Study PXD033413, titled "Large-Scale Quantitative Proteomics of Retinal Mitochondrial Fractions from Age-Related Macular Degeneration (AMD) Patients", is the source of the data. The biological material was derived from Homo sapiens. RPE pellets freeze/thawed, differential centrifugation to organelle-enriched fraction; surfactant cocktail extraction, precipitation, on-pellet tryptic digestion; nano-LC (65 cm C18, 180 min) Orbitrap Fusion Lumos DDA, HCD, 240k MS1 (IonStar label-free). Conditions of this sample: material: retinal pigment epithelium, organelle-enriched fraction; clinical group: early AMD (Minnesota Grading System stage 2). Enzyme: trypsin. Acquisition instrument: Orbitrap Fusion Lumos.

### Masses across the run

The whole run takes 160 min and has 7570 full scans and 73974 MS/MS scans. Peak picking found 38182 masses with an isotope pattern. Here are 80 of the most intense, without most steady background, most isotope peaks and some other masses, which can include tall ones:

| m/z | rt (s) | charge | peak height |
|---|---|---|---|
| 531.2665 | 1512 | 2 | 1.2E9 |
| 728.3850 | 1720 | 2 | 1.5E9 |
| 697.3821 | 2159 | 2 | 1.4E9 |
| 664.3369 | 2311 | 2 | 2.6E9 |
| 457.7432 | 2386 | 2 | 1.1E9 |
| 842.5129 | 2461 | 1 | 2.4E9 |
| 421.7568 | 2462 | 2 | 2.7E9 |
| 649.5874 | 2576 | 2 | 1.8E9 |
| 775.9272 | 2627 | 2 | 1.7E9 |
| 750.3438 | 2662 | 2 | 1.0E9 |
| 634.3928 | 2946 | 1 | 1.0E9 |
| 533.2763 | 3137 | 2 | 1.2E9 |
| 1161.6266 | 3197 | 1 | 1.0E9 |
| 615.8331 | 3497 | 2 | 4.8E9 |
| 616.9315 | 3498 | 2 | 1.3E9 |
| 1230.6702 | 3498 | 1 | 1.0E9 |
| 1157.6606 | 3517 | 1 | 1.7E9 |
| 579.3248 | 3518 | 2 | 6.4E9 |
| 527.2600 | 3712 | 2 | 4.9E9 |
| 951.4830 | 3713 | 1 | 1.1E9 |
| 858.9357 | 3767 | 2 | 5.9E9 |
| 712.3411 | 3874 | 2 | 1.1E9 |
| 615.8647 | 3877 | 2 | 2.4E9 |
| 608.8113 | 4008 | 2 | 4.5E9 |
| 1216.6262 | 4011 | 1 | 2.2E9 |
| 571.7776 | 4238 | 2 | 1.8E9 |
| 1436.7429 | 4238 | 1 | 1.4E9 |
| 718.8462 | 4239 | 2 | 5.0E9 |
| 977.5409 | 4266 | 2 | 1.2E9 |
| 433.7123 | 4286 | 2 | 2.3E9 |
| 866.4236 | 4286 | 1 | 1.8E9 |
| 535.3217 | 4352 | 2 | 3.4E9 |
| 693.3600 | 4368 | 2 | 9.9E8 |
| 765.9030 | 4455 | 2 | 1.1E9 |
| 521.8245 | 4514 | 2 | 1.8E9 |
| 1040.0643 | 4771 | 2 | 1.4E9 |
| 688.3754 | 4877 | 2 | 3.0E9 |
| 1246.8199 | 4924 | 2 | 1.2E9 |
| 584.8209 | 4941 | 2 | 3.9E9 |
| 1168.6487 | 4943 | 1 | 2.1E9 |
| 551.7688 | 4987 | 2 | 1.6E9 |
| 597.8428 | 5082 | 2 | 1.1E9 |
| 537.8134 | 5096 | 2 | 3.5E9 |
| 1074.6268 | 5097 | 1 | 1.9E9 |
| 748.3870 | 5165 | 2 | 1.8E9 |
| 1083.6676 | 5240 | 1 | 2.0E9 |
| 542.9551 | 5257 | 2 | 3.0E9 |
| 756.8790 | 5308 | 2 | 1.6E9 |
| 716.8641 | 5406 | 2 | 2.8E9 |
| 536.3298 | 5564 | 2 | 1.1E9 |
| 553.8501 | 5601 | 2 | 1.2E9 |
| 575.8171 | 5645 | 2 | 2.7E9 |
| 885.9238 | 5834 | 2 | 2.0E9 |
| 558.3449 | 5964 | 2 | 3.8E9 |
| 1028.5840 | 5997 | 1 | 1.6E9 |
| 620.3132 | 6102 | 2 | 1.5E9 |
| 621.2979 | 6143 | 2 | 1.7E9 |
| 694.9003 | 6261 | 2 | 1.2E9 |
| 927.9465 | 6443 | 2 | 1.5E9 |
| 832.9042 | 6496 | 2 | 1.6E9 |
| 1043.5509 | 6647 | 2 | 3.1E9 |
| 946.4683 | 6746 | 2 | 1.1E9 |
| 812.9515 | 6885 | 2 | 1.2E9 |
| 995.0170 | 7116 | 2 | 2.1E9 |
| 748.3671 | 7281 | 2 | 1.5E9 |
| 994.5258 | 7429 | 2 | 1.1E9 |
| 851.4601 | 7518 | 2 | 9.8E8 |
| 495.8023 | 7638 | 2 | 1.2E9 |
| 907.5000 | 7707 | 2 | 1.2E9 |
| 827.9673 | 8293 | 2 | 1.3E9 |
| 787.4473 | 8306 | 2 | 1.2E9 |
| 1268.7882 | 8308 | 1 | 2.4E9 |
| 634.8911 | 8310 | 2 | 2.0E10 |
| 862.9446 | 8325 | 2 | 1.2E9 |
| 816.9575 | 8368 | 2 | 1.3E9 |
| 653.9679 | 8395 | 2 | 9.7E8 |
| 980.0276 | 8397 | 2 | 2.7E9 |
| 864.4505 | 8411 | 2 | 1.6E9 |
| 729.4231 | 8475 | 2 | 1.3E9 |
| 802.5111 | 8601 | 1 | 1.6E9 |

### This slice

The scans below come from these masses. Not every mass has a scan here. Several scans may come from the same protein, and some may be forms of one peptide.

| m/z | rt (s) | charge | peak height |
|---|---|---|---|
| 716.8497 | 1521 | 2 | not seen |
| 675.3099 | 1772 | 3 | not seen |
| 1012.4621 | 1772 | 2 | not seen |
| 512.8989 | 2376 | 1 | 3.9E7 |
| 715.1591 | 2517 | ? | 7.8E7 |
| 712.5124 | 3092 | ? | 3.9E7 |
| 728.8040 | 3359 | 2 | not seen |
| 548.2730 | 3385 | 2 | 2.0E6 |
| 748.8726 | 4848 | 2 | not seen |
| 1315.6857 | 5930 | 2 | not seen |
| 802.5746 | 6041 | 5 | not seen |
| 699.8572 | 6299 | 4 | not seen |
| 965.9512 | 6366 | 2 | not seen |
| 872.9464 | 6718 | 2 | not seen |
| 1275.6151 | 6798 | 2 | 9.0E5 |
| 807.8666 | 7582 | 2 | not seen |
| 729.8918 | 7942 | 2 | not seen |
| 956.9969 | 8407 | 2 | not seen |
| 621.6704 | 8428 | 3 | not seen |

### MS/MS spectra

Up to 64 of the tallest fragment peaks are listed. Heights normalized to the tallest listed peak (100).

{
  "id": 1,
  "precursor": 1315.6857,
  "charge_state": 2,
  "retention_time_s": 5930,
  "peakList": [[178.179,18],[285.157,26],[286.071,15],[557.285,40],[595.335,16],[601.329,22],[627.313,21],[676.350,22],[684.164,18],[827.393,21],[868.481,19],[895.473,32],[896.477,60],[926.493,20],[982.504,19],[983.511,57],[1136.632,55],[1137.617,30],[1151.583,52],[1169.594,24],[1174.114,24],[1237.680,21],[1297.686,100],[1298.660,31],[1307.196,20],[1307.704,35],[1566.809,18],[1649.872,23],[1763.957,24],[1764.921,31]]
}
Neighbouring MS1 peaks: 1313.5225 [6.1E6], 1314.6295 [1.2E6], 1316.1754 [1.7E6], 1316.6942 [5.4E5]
Peptide matches: {"NAVAGLNQVNNQGLTPLHLAC[Carbamidomethyl]QLGK": "90%"}
From: 85/88 kDa calcium-independent phospholipase A2 (PLA2G6, O60733)
Labelled peaks: b3 = 285.157, y6 = 676.350, y8 = 926.493, y10 = 1136.632, y11 = 1237.680, prec-NH3++ = 1307.196, prec-NH3++ M+1 = 1307.704, y15 = 1649.872, y16 = 1763.957

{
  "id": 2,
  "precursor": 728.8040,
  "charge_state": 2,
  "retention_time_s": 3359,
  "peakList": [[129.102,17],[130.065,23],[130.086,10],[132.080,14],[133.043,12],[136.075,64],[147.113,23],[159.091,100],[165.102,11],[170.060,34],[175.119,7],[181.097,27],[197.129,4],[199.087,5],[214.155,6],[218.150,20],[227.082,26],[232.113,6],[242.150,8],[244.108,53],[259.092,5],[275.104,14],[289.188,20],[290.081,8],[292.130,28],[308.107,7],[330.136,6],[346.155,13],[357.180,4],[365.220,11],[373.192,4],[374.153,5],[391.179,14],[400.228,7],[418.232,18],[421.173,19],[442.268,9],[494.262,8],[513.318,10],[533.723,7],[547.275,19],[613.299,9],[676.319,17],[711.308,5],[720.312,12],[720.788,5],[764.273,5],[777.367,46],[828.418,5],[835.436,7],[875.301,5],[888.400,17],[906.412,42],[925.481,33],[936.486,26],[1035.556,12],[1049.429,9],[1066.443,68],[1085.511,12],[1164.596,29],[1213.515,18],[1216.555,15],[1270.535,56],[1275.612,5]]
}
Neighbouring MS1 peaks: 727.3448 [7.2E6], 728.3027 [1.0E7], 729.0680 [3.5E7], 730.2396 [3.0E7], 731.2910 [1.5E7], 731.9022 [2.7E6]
Peptide matches: {"WGFC[Carbamidomethyl]ETEEEAAK": "99%"}
From: Protein sel-1 homolog 1 (SEL1L, Q9UBV2)
Labelled peaks: y1-H2O = 129.102, y1-NH3 = 130.086, immonium C(cam) = 133.043, y1 = 147.113, immonium W = 159.091, y2 = 218.150, b2 = 244.108, EE internal = 259.092, y3 = 289.188, C[Carbamidomethyl]E internal = 290.081, FC[Carbamidomethyl] internal = 308.107, b3 = 391.179, y4 = 418.232, y9++ = 533.723, y5 = 547.275, y6 = 676.319, y7 = 777.367, y8-H2O = 888.400, y8 = 906.412, y9-NH3 = 1049.429, y9 = 1066.443, y10 = 1213.515, y11 = 1270.535
Apparently also in the isolation window: QLMC[Carbamidomethyl]PAEDLPQR, 2+, precursor 729.35. Ions: y1 = 175.119, b2 = 242.150, b3 = 373.192, y4 = 513.318, y8 = 925.481, y9 = 1085.511, y10 = 1216.555

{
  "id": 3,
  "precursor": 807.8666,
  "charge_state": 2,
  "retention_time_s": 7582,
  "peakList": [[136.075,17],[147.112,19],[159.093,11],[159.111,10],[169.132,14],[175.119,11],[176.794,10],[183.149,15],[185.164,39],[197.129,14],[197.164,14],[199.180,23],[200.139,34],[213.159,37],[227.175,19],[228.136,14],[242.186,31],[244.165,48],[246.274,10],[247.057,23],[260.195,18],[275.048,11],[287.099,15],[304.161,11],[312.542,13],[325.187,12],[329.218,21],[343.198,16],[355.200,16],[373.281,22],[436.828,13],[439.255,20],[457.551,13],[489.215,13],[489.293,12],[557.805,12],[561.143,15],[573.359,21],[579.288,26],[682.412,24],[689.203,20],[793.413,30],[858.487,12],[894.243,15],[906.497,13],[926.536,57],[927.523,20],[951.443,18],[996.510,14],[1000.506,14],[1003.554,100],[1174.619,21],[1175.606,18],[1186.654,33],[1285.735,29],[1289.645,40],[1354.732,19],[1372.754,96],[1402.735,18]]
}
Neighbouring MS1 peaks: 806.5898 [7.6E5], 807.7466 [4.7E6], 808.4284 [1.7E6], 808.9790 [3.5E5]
Peptide matches: {"C[Pyro-carbamidomethyl]MDGNQPFPVLEPK": "40%"}
From: Liprin-beta-2 (PPFIBP2, Q8ND30), if the peptide is right
Labelled peaks: y1 = 147.112, y2 = 244.165, a2 = 247.057, b2 = 275.048, y3-H2O = 355.200, b5 = 561.143, y6 = 682.412, b6 = 689.203, y8 = 926.536

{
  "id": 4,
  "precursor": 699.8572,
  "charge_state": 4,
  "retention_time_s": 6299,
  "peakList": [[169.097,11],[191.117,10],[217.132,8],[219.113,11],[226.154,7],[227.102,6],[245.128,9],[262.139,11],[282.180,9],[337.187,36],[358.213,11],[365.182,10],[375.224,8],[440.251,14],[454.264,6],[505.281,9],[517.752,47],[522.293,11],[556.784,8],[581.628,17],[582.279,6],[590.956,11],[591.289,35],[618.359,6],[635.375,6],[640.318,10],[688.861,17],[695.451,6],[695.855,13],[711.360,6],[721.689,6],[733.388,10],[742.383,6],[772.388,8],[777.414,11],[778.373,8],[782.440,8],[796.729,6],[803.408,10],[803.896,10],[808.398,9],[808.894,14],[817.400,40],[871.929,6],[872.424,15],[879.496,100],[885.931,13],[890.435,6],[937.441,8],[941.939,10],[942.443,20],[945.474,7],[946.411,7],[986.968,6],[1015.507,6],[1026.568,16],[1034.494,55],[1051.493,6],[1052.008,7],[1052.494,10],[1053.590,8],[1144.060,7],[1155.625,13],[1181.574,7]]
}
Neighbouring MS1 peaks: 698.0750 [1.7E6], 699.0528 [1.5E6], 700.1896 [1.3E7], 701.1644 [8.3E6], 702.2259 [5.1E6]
Peptide matches: {"KPALTAIEGTAHGEPC[Carbamidomethyl]HFPFLFLDK": "99%"}
From: Protein sel-1 homolog 1 (SEL1L, Q9UBV2)
Labelled peaks: PA internal = 169.097, FP-CO internal = 217.132, b2 = 226.154, EP internal = 227.102, FP internal = 245.128, y2 = 262.139, PAL internal = 282.180, PFL internal = 358.213, y3 = 375.224, y7++ = 440.251, PALTA internal = 454.264, FPFL internal = 505.281, y4 = 522.293, b17+++ = 590.956, y5 = 635.375, b14++ = 688.861, b7 = 695.451, PFLFLD internal = 733.388, y6 = 782.440, y13++ = 803.896, b16-H2O++ = 808.398, b16-NH3++ = 808.894, b16++ = 817.400, y14++ = 872.424, y7 = 879.496, b17++ = 885.931, y17++ = 986.968, y8 = 1026.568, y18++ = 1051.493, b11 = 1053.590

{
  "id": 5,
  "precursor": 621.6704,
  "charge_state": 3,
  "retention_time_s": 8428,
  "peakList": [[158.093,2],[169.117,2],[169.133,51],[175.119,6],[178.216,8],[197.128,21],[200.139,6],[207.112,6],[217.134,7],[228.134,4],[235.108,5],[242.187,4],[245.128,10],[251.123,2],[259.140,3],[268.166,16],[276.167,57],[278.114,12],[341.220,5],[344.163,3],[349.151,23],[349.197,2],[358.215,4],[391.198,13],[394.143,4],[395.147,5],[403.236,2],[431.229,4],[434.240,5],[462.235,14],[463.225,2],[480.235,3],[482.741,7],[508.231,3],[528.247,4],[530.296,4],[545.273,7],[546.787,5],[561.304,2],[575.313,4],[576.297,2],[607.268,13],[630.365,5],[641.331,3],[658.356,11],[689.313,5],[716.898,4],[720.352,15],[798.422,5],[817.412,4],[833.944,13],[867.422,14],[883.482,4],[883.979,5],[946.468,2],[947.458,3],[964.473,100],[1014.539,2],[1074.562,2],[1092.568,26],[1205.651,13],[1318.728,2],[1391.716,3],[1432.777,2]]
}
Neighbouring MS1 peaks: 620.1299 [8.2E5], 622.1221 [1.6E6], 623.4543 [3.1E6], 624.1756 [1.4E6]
Peptide matches: {"PVAYNLIKPFLSEDTR": "99%"}
From: SEC14-like protein 2 (SEC14L2, O76054)
Labelled peaks: y1-NH3 = 158.093, a2 = 169.133, y1 = 175.119, b2 = 197.128, NL-CO internal = 200.139, AY-CO internal = 207.112, PF-CO internal = 217.134, NL internal = 228.134, AY internal = 235.108, IK internal = 242.187, PF internal = 245.128, y2-NH3 = 259.140, b3 = 268.166, y2 = 276.167, YN internal = 278.114, NLI internal = 341.220, AYN internal = 349.151, PFL internal = 358.215, y3 = 391.198, a4 = 403.236, b4 = 431.229, AYNL internal = 462.235, y8++ = 482.741, b5-NH3 = 528.247, b5 = 545.273, y9++ = 546.787, y5 = 607.268, a6 = 630.365, b6-NH3 = 641.331, b6 = 658.356, PFLSED internal = 689.313, y12++ = 716.898, y6 = 720.352, y13++ = 798.422, y14++ = 833.944, y7 = 867.422, y15++ = 883.482, y15++ M+1 = 883.979, y8-H2O = 946.468, y8 = 964.473, y9-H2O = 1074.562, y9 = 1092.568, y10 = 1205.651, y11 = 1318.728, y12 = 1432.777

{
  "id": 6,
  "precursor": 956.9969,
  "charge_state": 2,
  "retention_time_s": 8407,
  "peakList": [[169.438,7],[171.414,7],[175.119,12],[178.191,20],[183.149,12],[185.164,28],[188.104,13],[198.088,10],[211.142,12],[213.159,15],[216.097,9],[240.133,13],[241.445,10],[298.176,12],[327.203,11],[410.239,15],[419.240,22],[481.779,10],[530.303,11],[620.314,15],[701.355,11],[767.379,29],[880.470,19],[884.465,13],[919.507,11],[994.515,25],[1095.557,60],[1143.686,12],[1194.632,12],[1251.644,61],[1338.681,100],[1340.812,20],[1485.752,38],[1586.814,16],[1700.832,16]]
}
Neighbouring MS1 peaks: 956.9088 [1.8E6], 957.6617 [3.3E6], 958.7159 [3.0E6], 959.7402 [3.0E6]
Peptide matches: {"LVNTFSGVTNLFSNPFR": "99%"}
From: 85/88 kDa calcium-independent phospholipase A2 (PLA2G6, O60733)
Labelled peaks: y1 = 175.119, a2 = 185.164, NT-CO internal = 188.104, NT-H2O internal = 198.088, b2 = 213.159, NT internal = 216.097, b3 = 327.203, b4-H2O = 410.239, y3 = 419.240, y5 = 620.314, b7-H2O = 701.355, y6 = 767.379, y7 = 880.470, b9 = 919.507, y8 = 994.515, y9 = 1095.557, y10 = 1194.632, y11 = 1251.644, y12 = 1338.681, y13 = 1485.752, y14 = 1586.814, y15 = 1700.832

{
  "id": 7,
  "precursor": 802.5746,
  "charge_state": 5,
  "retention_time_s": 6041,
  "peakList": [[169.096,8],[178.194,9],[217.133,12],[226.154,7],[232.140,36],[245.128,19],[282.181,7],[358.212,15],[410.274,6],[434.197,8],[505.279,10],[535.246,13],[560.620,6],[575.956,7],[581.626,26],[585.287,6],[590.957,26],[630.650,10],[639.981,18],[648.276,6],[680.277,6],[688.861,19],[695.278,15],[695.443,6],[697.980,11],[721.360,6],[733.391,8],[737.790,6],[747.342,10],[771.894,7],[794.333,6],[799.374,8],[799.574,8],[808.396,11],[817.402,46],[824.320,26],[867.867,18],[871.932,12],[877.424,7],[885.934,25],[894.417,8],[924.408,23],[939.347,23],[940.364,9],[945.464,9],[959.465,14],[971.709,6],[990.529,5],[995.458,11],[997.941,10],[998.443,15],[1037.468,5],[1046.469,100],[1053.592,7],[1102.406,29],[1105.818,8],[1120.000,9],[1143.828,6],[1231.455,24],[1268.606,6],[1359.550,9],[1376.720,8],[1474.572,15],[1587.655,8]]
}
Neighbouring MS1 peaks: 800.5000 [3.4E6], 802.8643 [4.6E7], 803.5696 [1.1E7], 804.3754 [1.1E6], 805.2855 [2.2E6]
Against scan 4, this peptide measures about 1212.44 Da heavier. The peaks in common include scan 4's b2, b7, b11, b14++, b16++, b17++ and b17+++. Moved by the same mass, divided by the ion's charge: that scan's y2 to 1474.572 (y12 here), y3 to 1587.655 (y13 here), y7++ to 1046.469 (y17++ here).
Peptide matches: {"KPALTAIEGTAHGEPC[Carbamidomethyl]HFPFLFLDKEYDEC[Carbamidomethyl]TSDGR": "99%"}
From: Protein sel-1 homolog 1 (SEL1L, Q9UBV2)
Labelled peaks: PA internal = 169.096, FP-CO internal = 217.133, b2 = 226.154, y2 = 232.140, FP internal = 245.128, PAL internal = 282.181, PFL internal = 358.212, b4 = 410.274, y4 = 434.197, FPFL internal = 505.279, y5 = 535.246, b17+++ = 590.957, b18+++ = 639.981, y11++ = 680.277, b14++ = 688.861, y6 = 695.278, b7 = 695.443, y17+++ = 697.980, b20+++ = 721.360, PFLFLD internal = 733.391, y12++ = 737.790, y13++ = 794.333, b16-H2O++ = 808.396, b16++ = 817.402, y7 = 824.320, y14++ = 867.867, b17-NH3++ = 877.424, b17++ = 885.934, y15++ = 924.408, y8 = 939.347, b18++ = 959.465, y16++ = 997.941, y16++ M+1 = 998.443, y17-H2O++ = 1037.468, y17++ = 1046.469, b11 = 1053.592, y9 = 1102.406, y18++ = 1120.000, y10 = 1231.455, y11 = 1359.550, b14 = 1376.720, y12 = 1474.572, y13 = 1587.655

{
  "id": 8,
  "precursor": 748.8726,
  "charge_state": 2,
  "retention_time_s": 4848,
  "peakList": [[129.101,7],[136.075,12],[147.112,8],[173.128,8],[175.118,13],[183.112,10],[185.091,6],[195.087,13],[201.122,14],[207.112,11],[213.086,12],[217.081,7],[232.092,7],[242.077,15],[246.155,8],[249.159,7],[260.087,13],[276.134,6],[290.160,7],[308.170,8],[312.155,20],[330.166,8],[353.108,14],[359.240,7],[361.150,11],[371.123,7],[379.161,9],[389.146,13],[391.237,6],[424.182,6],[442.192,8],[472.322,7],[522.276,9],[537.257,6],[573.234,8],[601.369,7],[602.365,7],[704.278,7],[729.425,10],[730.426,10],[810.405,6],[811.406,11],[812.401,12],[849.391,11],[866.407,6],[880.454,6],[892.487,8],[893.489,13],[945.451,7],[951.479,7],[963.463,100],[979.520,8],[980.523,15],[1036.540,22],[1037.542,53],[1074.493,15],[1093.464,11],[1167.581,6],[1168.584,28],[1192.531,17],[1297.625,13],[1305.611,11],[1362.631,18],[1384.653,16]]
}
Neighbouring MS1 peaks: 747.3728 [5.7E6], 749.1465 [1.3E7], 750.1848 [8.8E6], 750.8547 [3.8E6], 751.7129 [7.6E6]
Peptide matches: {"ISEMGSYQELLAR": "99%"}
From: Multidrug resistance-associated protein 1 (ABCC1, P33527)
Labelled peaks: immonium Y = 136.075, a2 = 173.128, y1 = 175.118, b2-H2O = 183.112, b2 = 201.122, y2 = 246.155, b3-H2O = 312.155, b3 = 330.166, y3 = 359.240, SYQ-H2O internal = 361.150, SYQ internal = 379.161, y4 = 472.322, y5 = 601.369, y6 = 729.425, y7 = 892.487, y8 = 979.520, y9 = 1036.540, y10 = 1167.581, b12-NH3 = 1305.611

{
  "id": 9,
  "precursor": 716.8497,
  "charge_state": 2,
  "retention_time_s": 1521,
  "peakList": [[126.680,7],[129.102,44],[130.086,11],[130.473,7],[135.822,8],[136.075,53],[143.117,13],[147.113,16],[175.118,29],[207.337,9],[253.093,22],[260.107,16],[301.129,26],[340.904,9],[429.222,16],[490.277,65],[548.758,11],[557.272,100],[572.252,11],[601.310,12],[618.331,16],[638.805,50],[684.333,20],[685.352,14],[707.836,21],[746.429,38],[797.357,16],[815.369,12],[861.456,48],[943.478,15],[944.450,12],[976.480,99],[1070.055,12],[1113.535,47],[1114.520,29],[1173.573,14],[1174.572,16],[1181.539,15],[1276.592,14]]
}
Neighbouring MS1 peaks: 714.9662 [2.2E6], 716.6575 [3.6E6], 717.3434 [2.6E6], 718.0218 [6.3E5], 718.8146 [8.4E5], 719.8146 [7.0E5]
Peptide matches: {"GVYHDDKQPAFR": "99%"}
From: Glucoside xylosyltransferase 1 (GXYLT1, Q4G148)
Labelled peaks: a2 = 129.102, immonium Y = 136.075, y1 = 175.118, HD internal = 253.093, YH internal = 301.129, y4 = 490.277, y9-NH3++ = 548.758, y9++ = 557.272, b5 = 572.252, y5-NH3 = 601.310, y5 = 618.331, y10++ = 638.805, prec-H2O++ = 707.836, y6 = 746.429, b7-H2O = 797.357, b7 = 815.369, y7 = 861.456, y8 = 976.480, y9 = 1113.535, y10 = 1276.592

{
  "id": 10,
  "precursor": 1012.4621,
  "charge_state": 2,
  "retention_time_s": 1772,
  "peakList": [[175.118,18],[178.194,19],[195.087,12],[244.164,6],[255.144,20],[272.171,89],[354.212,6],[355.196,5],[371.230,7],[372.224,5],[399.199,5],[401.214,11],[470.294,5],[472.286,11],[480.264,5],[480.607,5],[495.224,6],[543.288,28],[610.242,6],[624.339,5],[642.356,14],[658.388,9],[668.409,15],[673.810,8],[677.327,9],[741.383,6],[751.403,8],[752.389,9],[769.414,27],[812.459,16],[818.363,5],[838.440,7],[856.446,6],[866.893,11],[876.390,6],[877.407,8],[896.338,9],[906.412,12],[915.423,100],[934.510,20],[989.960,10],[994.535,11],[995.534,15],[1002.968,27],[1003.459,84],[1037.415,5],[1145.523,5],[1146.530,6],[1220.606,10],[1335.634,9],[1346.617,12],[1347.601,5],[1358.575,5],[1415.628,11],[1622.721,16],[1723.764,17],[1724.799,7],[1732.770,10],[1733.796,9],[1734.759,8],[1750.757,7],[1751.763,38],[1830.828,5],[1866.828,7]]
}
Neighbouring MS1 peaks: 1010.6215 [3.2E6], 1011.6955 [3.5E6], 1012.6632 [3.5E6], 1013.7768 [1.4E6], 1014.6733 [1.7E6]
Peptide matches: {"GHPPGQDDGGGDHEPVPSLR": "90%"}
From: Protein FAM8A1 (FAM8A1, Q9UBU6)
Labelled peaks: y1 = 175.118, b2 = 195.087, y4 = 472.286, PPGQDD internal = 610.242, y6 = 668.409, y16++ = 818.363, y17++ = 866.893, y18-H2O++ = 906.412, y18++ = 915.423, y8 = 934.510, prec-H2O++ = 1003.459, y12 = 1220.606, y13 = 1335.634, y17 = 1732.770

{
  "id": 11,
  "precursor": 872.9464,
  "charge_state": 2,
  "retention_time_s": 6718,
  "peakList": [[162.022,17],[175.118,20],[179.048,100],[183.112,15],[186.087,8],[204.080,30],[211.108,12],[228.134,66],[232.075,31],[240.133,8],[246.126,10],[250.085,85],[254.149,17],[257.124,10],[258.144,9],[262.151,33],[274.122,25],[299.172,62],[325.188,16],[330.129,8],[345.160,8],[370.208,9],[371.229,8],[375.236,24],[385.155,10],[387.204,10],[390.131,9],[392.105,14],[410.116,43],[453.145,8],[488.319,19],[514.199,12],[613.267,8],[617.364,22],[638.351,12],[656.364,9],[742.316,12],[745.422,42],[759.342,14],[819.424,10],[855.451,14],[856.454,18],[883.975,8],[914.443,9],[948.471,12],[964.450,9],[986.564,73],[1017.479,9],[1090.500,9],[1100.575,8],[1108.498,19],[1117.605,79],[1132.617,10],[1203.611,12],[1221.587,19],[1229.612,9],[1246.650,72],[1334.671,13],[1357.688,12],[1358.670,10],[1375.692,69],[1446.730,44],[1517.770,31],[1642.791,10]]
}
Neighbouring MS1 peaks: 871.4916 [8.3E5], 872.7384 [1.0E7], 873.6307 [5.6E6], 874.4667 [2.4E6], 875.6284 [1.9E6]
Peptide matches: {"LNAAEEMLQQELLSR": "99%"}
From: Liprin-beta-2 (PPFIBP2, Q8ND30)
Labelled peaks: y1 = 175.118, NA internal = 186.087, b2-NH3 = 211.108, b2 = 228.134, QQ internal = 257.124, y2 = 262.151, b3 = 299.172, AEE internal = 330.129, b4 = 370.208, y3 = 375.236, EEM internal = 390.131, y4 = 488.319, y5 = 617.364, b7-NH3 = 742.316, y6 = 745.422, b7 = 759.342, y7-NH3 = 856.454, y8 = 986.564, y9-NH3 = 1100.575, y9 = 1117.605, y10-NH3 = 1229.612, y10 = 1246.650, y11-H2O = 1357.688, y11-NH3 = 1358.670, y11 = 1375.692, y12 = 1446.730, y13 = 1517.770

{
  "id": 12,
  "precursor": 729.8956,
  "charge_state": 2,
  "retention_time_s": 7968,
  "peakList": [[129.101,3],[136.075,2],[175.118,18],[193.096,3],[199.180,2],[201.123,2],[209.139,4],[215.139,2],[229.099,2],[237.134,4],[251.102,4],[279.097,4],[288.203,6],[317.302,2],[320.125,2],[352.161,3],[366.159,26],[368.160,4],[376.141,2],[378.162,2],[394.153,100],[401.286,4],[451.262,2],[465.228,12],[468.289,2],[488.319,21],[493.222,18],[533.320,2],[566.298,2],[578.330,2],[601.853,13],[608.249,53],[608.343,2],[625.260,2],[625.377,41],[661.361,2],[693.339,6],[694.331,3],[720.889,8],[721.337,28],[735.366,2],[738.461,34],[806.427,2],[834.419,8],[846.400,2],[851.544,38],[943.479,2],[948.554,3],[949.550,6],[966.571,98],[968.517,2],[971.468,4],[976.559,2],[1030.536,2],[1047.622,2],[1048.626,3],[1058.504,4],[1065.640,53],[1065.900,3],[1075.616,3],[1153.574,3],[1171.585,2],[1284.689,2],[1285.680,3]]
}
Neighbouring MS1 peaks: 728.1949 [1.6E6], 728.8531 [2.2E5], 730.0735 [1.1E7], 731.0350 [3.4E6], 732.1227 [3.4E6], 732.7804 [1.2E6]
Peptide matches: {"C[Pyro-carbamidomethyl]LHVDLLHSILR": "75%"}
From: Multidrug resistance-associated protein 1 (ABCC1, P33527), if the peptide is right
Labelled peaks: y1 = 175.118, SI internal = 201.123, HV-CO internal = 209.139, a2 = 229.099, HV internal = 237.134, y2 = 288.203, b6-H2O++ = 352.161, a3 = 366.159, b3-H2O = 376.141, b3 = 394.153, y3 = 401.286, a4 = 465.228, y4 = 488.319, b4 = 493.222, y9++ = 533.320, y10++ = 601.853, b5 = 608.249, y5 = 625.377, a6 = 693.339, prec-H2O++ = 720.889, b6 = 721.337, y6 = 738.461, a7 = 806.427, b7 = 834.419, y7 = 851.544, a8 = 943.479, y8-H2O = 948.554, y8-NH3 = 949.550, y8 = 966.571, b8 = 971.468, y9-H2O = 1047.622, y9-H2O M+1 = 1048.626, b9 = 1058.504, y9 = 1065.640, b10-H2O = 1153.574, b10 = 1171.585

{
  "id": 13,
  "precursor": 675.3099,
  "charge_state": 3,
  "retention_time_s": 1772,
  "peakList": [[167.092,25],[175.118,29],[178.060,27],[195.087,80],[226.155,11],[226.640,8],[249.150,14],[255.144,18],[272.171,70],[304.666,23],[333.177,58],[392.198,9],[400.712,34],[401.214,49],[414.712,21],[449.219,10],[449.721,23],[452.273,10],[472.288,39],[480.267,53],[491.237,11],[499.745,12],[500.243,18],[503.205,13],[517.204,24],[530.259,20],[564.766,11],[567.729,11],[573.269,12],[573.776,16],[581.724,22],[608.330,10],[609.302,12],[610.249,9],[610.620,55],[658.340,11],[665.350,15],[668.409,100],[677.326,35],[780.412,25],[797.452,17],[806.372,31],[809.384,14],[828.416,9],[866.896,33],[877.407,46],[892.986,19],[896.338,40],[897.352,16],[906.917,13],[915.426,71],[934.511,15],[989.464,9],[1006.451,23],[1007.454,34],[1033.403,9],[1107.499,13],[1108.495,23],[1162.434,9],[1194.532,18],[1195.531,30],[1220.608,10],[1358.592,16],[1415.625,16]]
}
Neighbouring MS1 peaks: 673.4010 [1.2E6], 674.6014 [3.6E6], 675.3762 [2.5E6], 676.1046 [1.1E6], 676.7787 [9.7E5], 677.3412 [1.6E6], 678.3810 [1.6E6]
The same neutral mass as scan 10, at another charge and at about the same time. Recurring here: that scan's b2, y1, y4, y6, y8, y12, y17++ and y18++.
Peptide matches: {"GHPPGQDDGGGDHEPVPSLR": "90%"}
From: Protein FAM8A1 (FAM8A1, Q9UBU6)
Labelled peaks: a2 = 167.092, y1 = 175.118, b2 = 195.087, y4 = 472.288, y11-NH3++ = 573.776, PPGQDD internal = 610.249, y18+++ = 610.620, y6 = 668.409, y7 = 797.452, y17++ = 866.896, y18-NH3++ = 906.917, y18++ = 915.426, y8 = 934.511, y12 = 1220.608
Apparently also in the isolation window: RVSHQGYSTEAEFEEPR, 3+, precursor 674.65. Ions: y2 = 272.171, y3 = 401.214, b4 = 480.267, y4 = 530.259, b5 = 608.330, b6 = 665.350, y5 = 677.326, y6 = 806.372, b7 = 828.416, y7 = 877.407, y8 = 1006.451, y9 = 1107.499, y10 = 1194.532

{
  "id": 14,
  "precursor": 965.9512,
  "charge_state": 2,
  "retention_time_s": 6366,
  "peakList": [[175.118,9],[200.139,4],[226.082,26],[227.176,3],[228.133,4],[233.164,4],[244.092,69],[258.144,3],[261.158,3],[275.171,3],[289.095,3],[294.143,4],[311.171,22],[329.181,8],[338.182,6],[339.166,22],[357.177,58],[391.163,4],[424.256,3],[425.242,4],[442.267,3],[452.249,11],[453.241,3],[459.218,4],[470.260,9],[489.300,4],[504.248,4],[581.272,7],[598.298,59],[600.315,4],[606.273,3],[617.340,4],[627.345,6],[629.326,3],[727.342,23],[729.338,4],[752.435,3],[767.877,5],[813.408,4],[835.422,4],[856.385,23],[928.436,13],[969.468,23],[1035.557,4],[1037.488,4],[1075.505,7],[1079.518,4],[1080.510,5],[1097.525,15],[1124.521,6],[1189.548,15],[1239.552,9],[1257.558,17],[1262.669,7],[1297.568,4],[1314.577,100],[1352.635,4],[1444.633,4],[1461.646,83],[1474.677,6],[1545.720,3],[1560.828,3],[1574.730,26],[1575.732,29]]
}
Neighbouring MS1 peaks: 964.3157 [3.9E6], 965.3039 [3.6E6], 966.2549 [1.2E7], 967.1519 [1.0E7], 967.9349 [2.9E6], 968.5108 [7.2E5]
Peptide matches: {"ENILFGC[Carbamidomethyl]QLEEPYYR": "99%"}
From: Multidrug resistance-associated protein 1 (ABCC1, P33527)
Labelled peaks: y1 = 175.118, NI-CO internal = 200.139, b2-H2O = 226.082, IL internal = 227.176, NI internal = 228.133, LF-CO internal = 233.164, b2 = 244.092, LF internal = 261.158, C[Carbamidomethyl]Q internal = 289.095, a3 = 329.181, y2 = 338.182, b3-H2O = 339.166, b3 = 357.177, a4 = 442.267, b4-H2O = 452.249, b4 = 470.260, y4-NH3 = 581.272, y4 = 598.298, y5 = 727.342, y6 = 856.385, y7 = 969.468, y8-H2O = 1079.518, y8 = 1097.525, y9-H2O = 1239.552, y9 = 1257.558, y10 = 1314.577, y11 = 1461.646, y12 = 1574.730, y12 M+1 = 1575.732

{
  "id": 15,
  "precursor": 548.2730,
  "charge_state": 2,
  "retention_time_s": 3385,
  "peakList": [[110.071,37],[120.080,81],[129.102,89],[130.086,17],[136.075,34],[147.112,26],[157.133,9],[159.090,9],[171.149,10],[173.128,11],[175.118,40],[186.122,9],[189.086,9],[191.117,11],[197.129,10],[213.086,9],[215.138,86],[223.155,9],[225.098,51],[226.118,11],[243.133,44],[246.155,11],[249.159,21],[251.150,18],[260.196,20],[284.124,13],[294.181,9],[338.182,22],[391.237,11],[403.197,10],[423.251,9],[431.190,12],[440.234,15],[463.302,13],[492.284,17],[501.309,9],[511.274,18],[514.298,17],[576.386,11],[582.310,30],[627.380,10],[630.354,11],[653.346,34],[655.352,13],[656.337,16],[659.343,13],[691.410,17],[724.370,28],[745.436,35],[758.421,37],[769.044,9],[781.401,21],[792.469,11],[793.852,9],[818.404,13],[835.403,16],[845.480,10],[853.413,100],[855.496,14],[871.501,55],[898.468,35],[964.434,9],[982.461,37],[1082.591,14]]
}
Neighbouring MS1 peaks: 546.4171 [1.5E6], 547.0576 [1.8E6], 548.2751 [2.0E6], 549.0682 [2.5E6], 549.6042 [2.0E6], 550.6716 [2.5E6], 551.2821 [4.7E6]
Peptide matches: {"LEETMTMLK": "99%"}
From: Glucoside xylosyltransferase 1 (GXYLT1, Q4G148)
Labelled peaks: y1-H2O = 129.102, y1-NH3 = 130.086, y1 = 147.112, a2 = 215.138, b2 = 243.133, y2 = 260.196, y3 = 391.237, y4 = 492.284, y6 = 724.370, y7-H2O = 835.403, y7 = 853.413, y8 = 982.461

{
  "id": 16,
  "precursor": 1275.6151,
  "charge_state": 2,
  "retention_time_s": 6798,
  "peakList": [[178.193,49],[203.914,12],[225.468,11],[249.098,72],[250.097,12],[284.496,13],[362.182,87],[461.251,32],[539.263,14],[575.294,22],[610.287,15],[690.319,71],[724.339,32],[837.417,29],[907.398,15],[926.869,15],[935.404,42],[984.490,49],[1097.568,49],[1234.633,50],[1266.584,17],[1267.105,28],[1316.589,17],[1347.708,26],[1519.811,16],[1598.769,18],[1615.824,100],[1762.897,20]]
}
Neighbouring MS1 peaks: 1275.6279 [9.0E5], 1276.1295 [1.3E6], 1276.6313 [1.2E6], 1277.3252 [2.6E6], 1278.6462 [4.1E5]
Peptide matches: {"[Gln->pyro-Glu]-QHIVNDMNPGNLHLFINAYNSR": "99%"}
From: Protein NDRG1 (NDRG1, Q92597)
Labelled peaks: b2 = 249.098, b3 = 362.182, b4 = 461.251, y4 = 539.263, b5 = 575.294, y5 = 610.287, b6 = 690.319, y6 = 724.339, y7 = 837.417, b8 = 935.404, y8 = 984.490, y9 = 1097.568, y10 = 1234.633, prec-NH3++ = 1267.105, b12 = 1316.589, y11 = 1347.708, y14 = 1615.824

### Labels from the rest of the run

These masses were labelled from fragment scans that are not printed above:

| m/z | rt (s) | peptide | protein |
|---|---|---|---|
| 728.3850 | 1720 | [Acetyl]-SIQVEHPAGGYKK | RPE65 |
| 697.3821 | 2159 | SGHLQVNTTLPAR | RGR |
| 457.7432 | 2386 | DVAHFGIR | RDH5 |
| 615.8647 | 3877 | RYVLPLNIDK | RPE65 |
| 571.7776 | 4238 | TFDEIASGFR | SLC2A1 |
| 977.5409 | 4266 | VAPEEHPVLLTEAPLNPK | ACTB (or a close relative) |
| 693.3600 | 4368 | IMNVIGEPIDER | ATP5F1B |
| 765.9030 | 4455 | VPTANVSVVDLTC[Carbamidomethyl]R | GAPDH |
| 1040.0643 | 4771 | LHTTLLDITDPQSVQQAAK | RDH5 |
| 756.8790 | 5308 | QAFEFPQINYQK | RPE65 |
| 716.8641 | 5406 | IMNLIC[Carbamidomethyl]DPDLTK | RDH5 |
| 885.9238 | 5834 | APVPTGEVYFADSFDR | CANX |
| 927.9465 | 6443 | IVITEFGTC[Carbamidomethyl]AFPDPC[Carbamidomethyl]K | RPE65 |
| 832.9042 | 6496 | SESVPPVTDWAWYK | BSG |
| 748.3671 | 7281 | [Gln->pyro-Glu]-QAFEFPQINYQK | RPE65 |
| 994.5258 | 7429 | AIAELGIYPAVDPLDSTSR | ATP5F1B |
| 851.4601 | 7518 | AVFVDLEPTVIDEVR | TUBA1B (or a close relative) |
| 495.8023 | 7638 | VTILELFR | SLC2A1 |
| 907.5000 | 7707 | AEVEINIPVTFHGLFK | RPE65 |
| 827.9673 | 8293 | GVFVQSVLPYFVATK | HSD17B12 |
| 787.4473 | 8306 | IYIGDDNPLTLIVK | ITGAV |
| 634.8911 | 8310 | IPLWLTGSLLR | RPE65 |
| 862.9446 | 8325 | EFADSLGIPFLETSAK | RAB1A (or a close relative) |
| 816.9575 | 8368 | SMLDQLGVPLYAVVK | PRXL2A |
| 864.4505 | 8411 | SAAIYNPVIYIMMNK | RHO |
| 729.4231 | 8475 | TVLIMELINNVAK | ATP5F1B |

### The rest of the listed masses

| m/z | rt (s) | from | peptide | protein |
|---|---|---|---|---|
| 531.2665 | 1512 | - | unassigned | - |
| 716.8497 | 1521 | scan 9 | GVYHDDKQPAFR | GXYLT1 |
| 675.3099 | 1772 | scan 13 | GHPPGQDDGGGDHEPVPSLR | FAM8A1 |
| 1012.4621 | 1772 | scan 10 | GHPPGQDDGGGDHEPVPSLR | FAM8A1 |
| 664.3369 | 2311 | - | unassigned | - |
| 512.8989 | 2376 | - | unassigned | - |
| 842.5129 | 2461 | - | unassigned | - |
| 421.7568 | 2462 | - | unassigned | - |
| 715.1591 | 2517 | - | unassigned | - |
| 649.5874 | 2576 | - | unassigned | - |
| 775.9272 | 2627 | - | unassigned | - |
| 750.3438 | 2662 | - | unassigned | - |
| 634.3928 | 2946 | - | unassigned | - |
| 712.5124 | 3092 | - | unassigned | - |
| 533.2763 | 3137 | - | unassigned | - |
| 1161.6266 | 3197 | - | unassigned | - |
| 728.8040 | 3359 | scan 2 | WGFC[Carbamidomethyl]ETEEEAAK | SEL1L |
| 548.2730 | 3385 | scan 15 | LEETMTMLK | GXYLT1 |
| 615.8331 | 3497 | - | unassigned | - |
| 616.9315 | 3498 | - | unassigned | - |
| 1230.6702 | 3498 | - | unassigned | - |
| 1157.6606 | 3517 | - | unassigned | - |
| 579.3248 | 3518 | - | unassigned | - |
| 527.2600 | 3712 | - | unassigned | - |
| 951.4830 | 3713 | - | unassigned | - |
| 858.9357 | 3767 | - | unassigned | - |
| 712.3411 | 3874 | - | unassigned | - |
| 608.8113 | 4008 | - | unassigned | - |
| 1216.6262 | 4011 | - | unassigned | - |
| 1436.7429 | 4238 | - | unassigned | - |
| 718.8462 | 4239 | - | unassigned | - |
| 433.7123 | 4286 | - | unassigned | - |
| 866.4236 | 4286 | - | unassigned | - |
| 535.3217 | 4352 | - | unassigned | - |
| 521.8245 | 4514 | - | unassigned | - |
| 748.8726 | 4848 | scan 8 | ISEMGSYQELLAR | ABCC1 |
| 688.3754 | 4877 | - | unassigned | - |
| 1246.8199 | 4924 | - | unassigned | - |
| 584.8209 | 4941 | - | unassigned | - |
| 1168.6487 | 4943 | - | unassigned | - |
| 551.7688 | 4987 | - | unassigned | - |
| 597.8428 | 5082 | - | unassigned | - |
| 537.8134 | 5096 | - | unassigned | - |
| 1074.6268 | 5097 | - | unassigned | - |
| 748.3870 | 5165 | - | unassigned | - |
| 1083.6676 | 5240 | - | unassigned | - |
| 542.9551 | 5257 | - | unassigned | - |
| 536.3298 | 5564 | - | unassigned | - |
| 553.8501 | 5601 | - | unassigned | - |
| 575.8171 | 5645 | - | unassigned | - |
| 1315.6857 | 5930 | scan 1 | NAVAGLNQVNNQGLTPLHLAC[Carbamidomethyl]QLGK | PLA2G6 |
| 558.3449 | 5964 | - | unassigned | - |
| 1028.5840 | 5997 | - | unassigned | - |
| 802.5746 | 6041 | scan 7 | KPALTAIEGTAHGEPC[Carbamidomethyl]HFPFLFLDKEYDEC[Carbamidomethyl]TSDGR | SEL1L |
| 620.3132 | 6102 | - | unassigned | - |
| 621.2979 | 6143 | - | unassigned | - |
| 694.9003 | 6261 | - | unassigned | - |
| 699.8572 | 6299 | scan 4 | KPALTAIEGTAHGEPC[Carbamidomethyl]HFPFLFLDK | SEL1L |
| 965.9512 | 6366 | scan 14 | ENILFGC[Carbamidomethyl]QLEEPYYR | ABCC1 |
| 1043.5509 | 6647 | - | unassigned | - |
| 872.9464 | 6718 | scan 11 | LNAAEEMLQQELLSR | PPFIBP2 |
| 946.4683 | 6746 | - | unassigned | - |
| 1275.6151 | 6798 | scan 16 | [Gln->pyro-Glu]-QHIVNDMNPGNLHLFINAYNSR | NDRG1 |
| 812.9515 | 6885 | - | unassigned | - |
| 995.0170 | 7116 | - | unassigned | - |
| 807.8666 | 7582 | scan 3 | C[Pyro-carbamidomethyl]MDGNQPFPVLEPK (only a guess) | PPFIBP2, if the peptide is right |
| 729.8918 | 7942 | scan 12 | C[Pyro-carbamidomethyl]LHVDLLHSILR (uncertain) | ABCC1, if the peptide is right |
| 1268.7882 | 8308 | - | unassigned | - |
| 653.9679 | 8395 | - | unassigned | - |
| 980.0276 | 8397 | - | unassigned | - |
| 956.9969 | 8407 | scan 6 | LVNTFSGVTNLFSNPFR | PLA2G6 |
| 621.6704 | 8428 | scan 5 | PVAYNLIKPFLSEDTR | SEC14L2 |
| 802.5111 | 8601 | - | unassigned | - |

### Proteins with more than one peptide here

- Scans 1 and 6: 2 peptides of 85/88 kDa calcium-independent phospholipase A2 (PLA2G6, O60733). These scans cover residues 7-23 and 208-232 of its 806 residues.
- Scans 2, 4 and 7: 3 peptides of Protein sel-1 homolog 1 (SEL1L, Q9UBV2). These scans cover residues 112-146 and 165-176 of its 794 residues.
- Scans 8 and 14: 2 peptides of Multidrug resistance-associated protein 1 (ABCC1, P33527). These scans cover residues 724-738 and 846-858 of its 1531 residues. Scan 12 may belong here too.
- Scans 9 and 15: 2 peptides of Glucoside xylosyltransferase 1 (GXYLT1, Q4G148). These scans cover residues 127-135 and 368-379 of its 440 residues.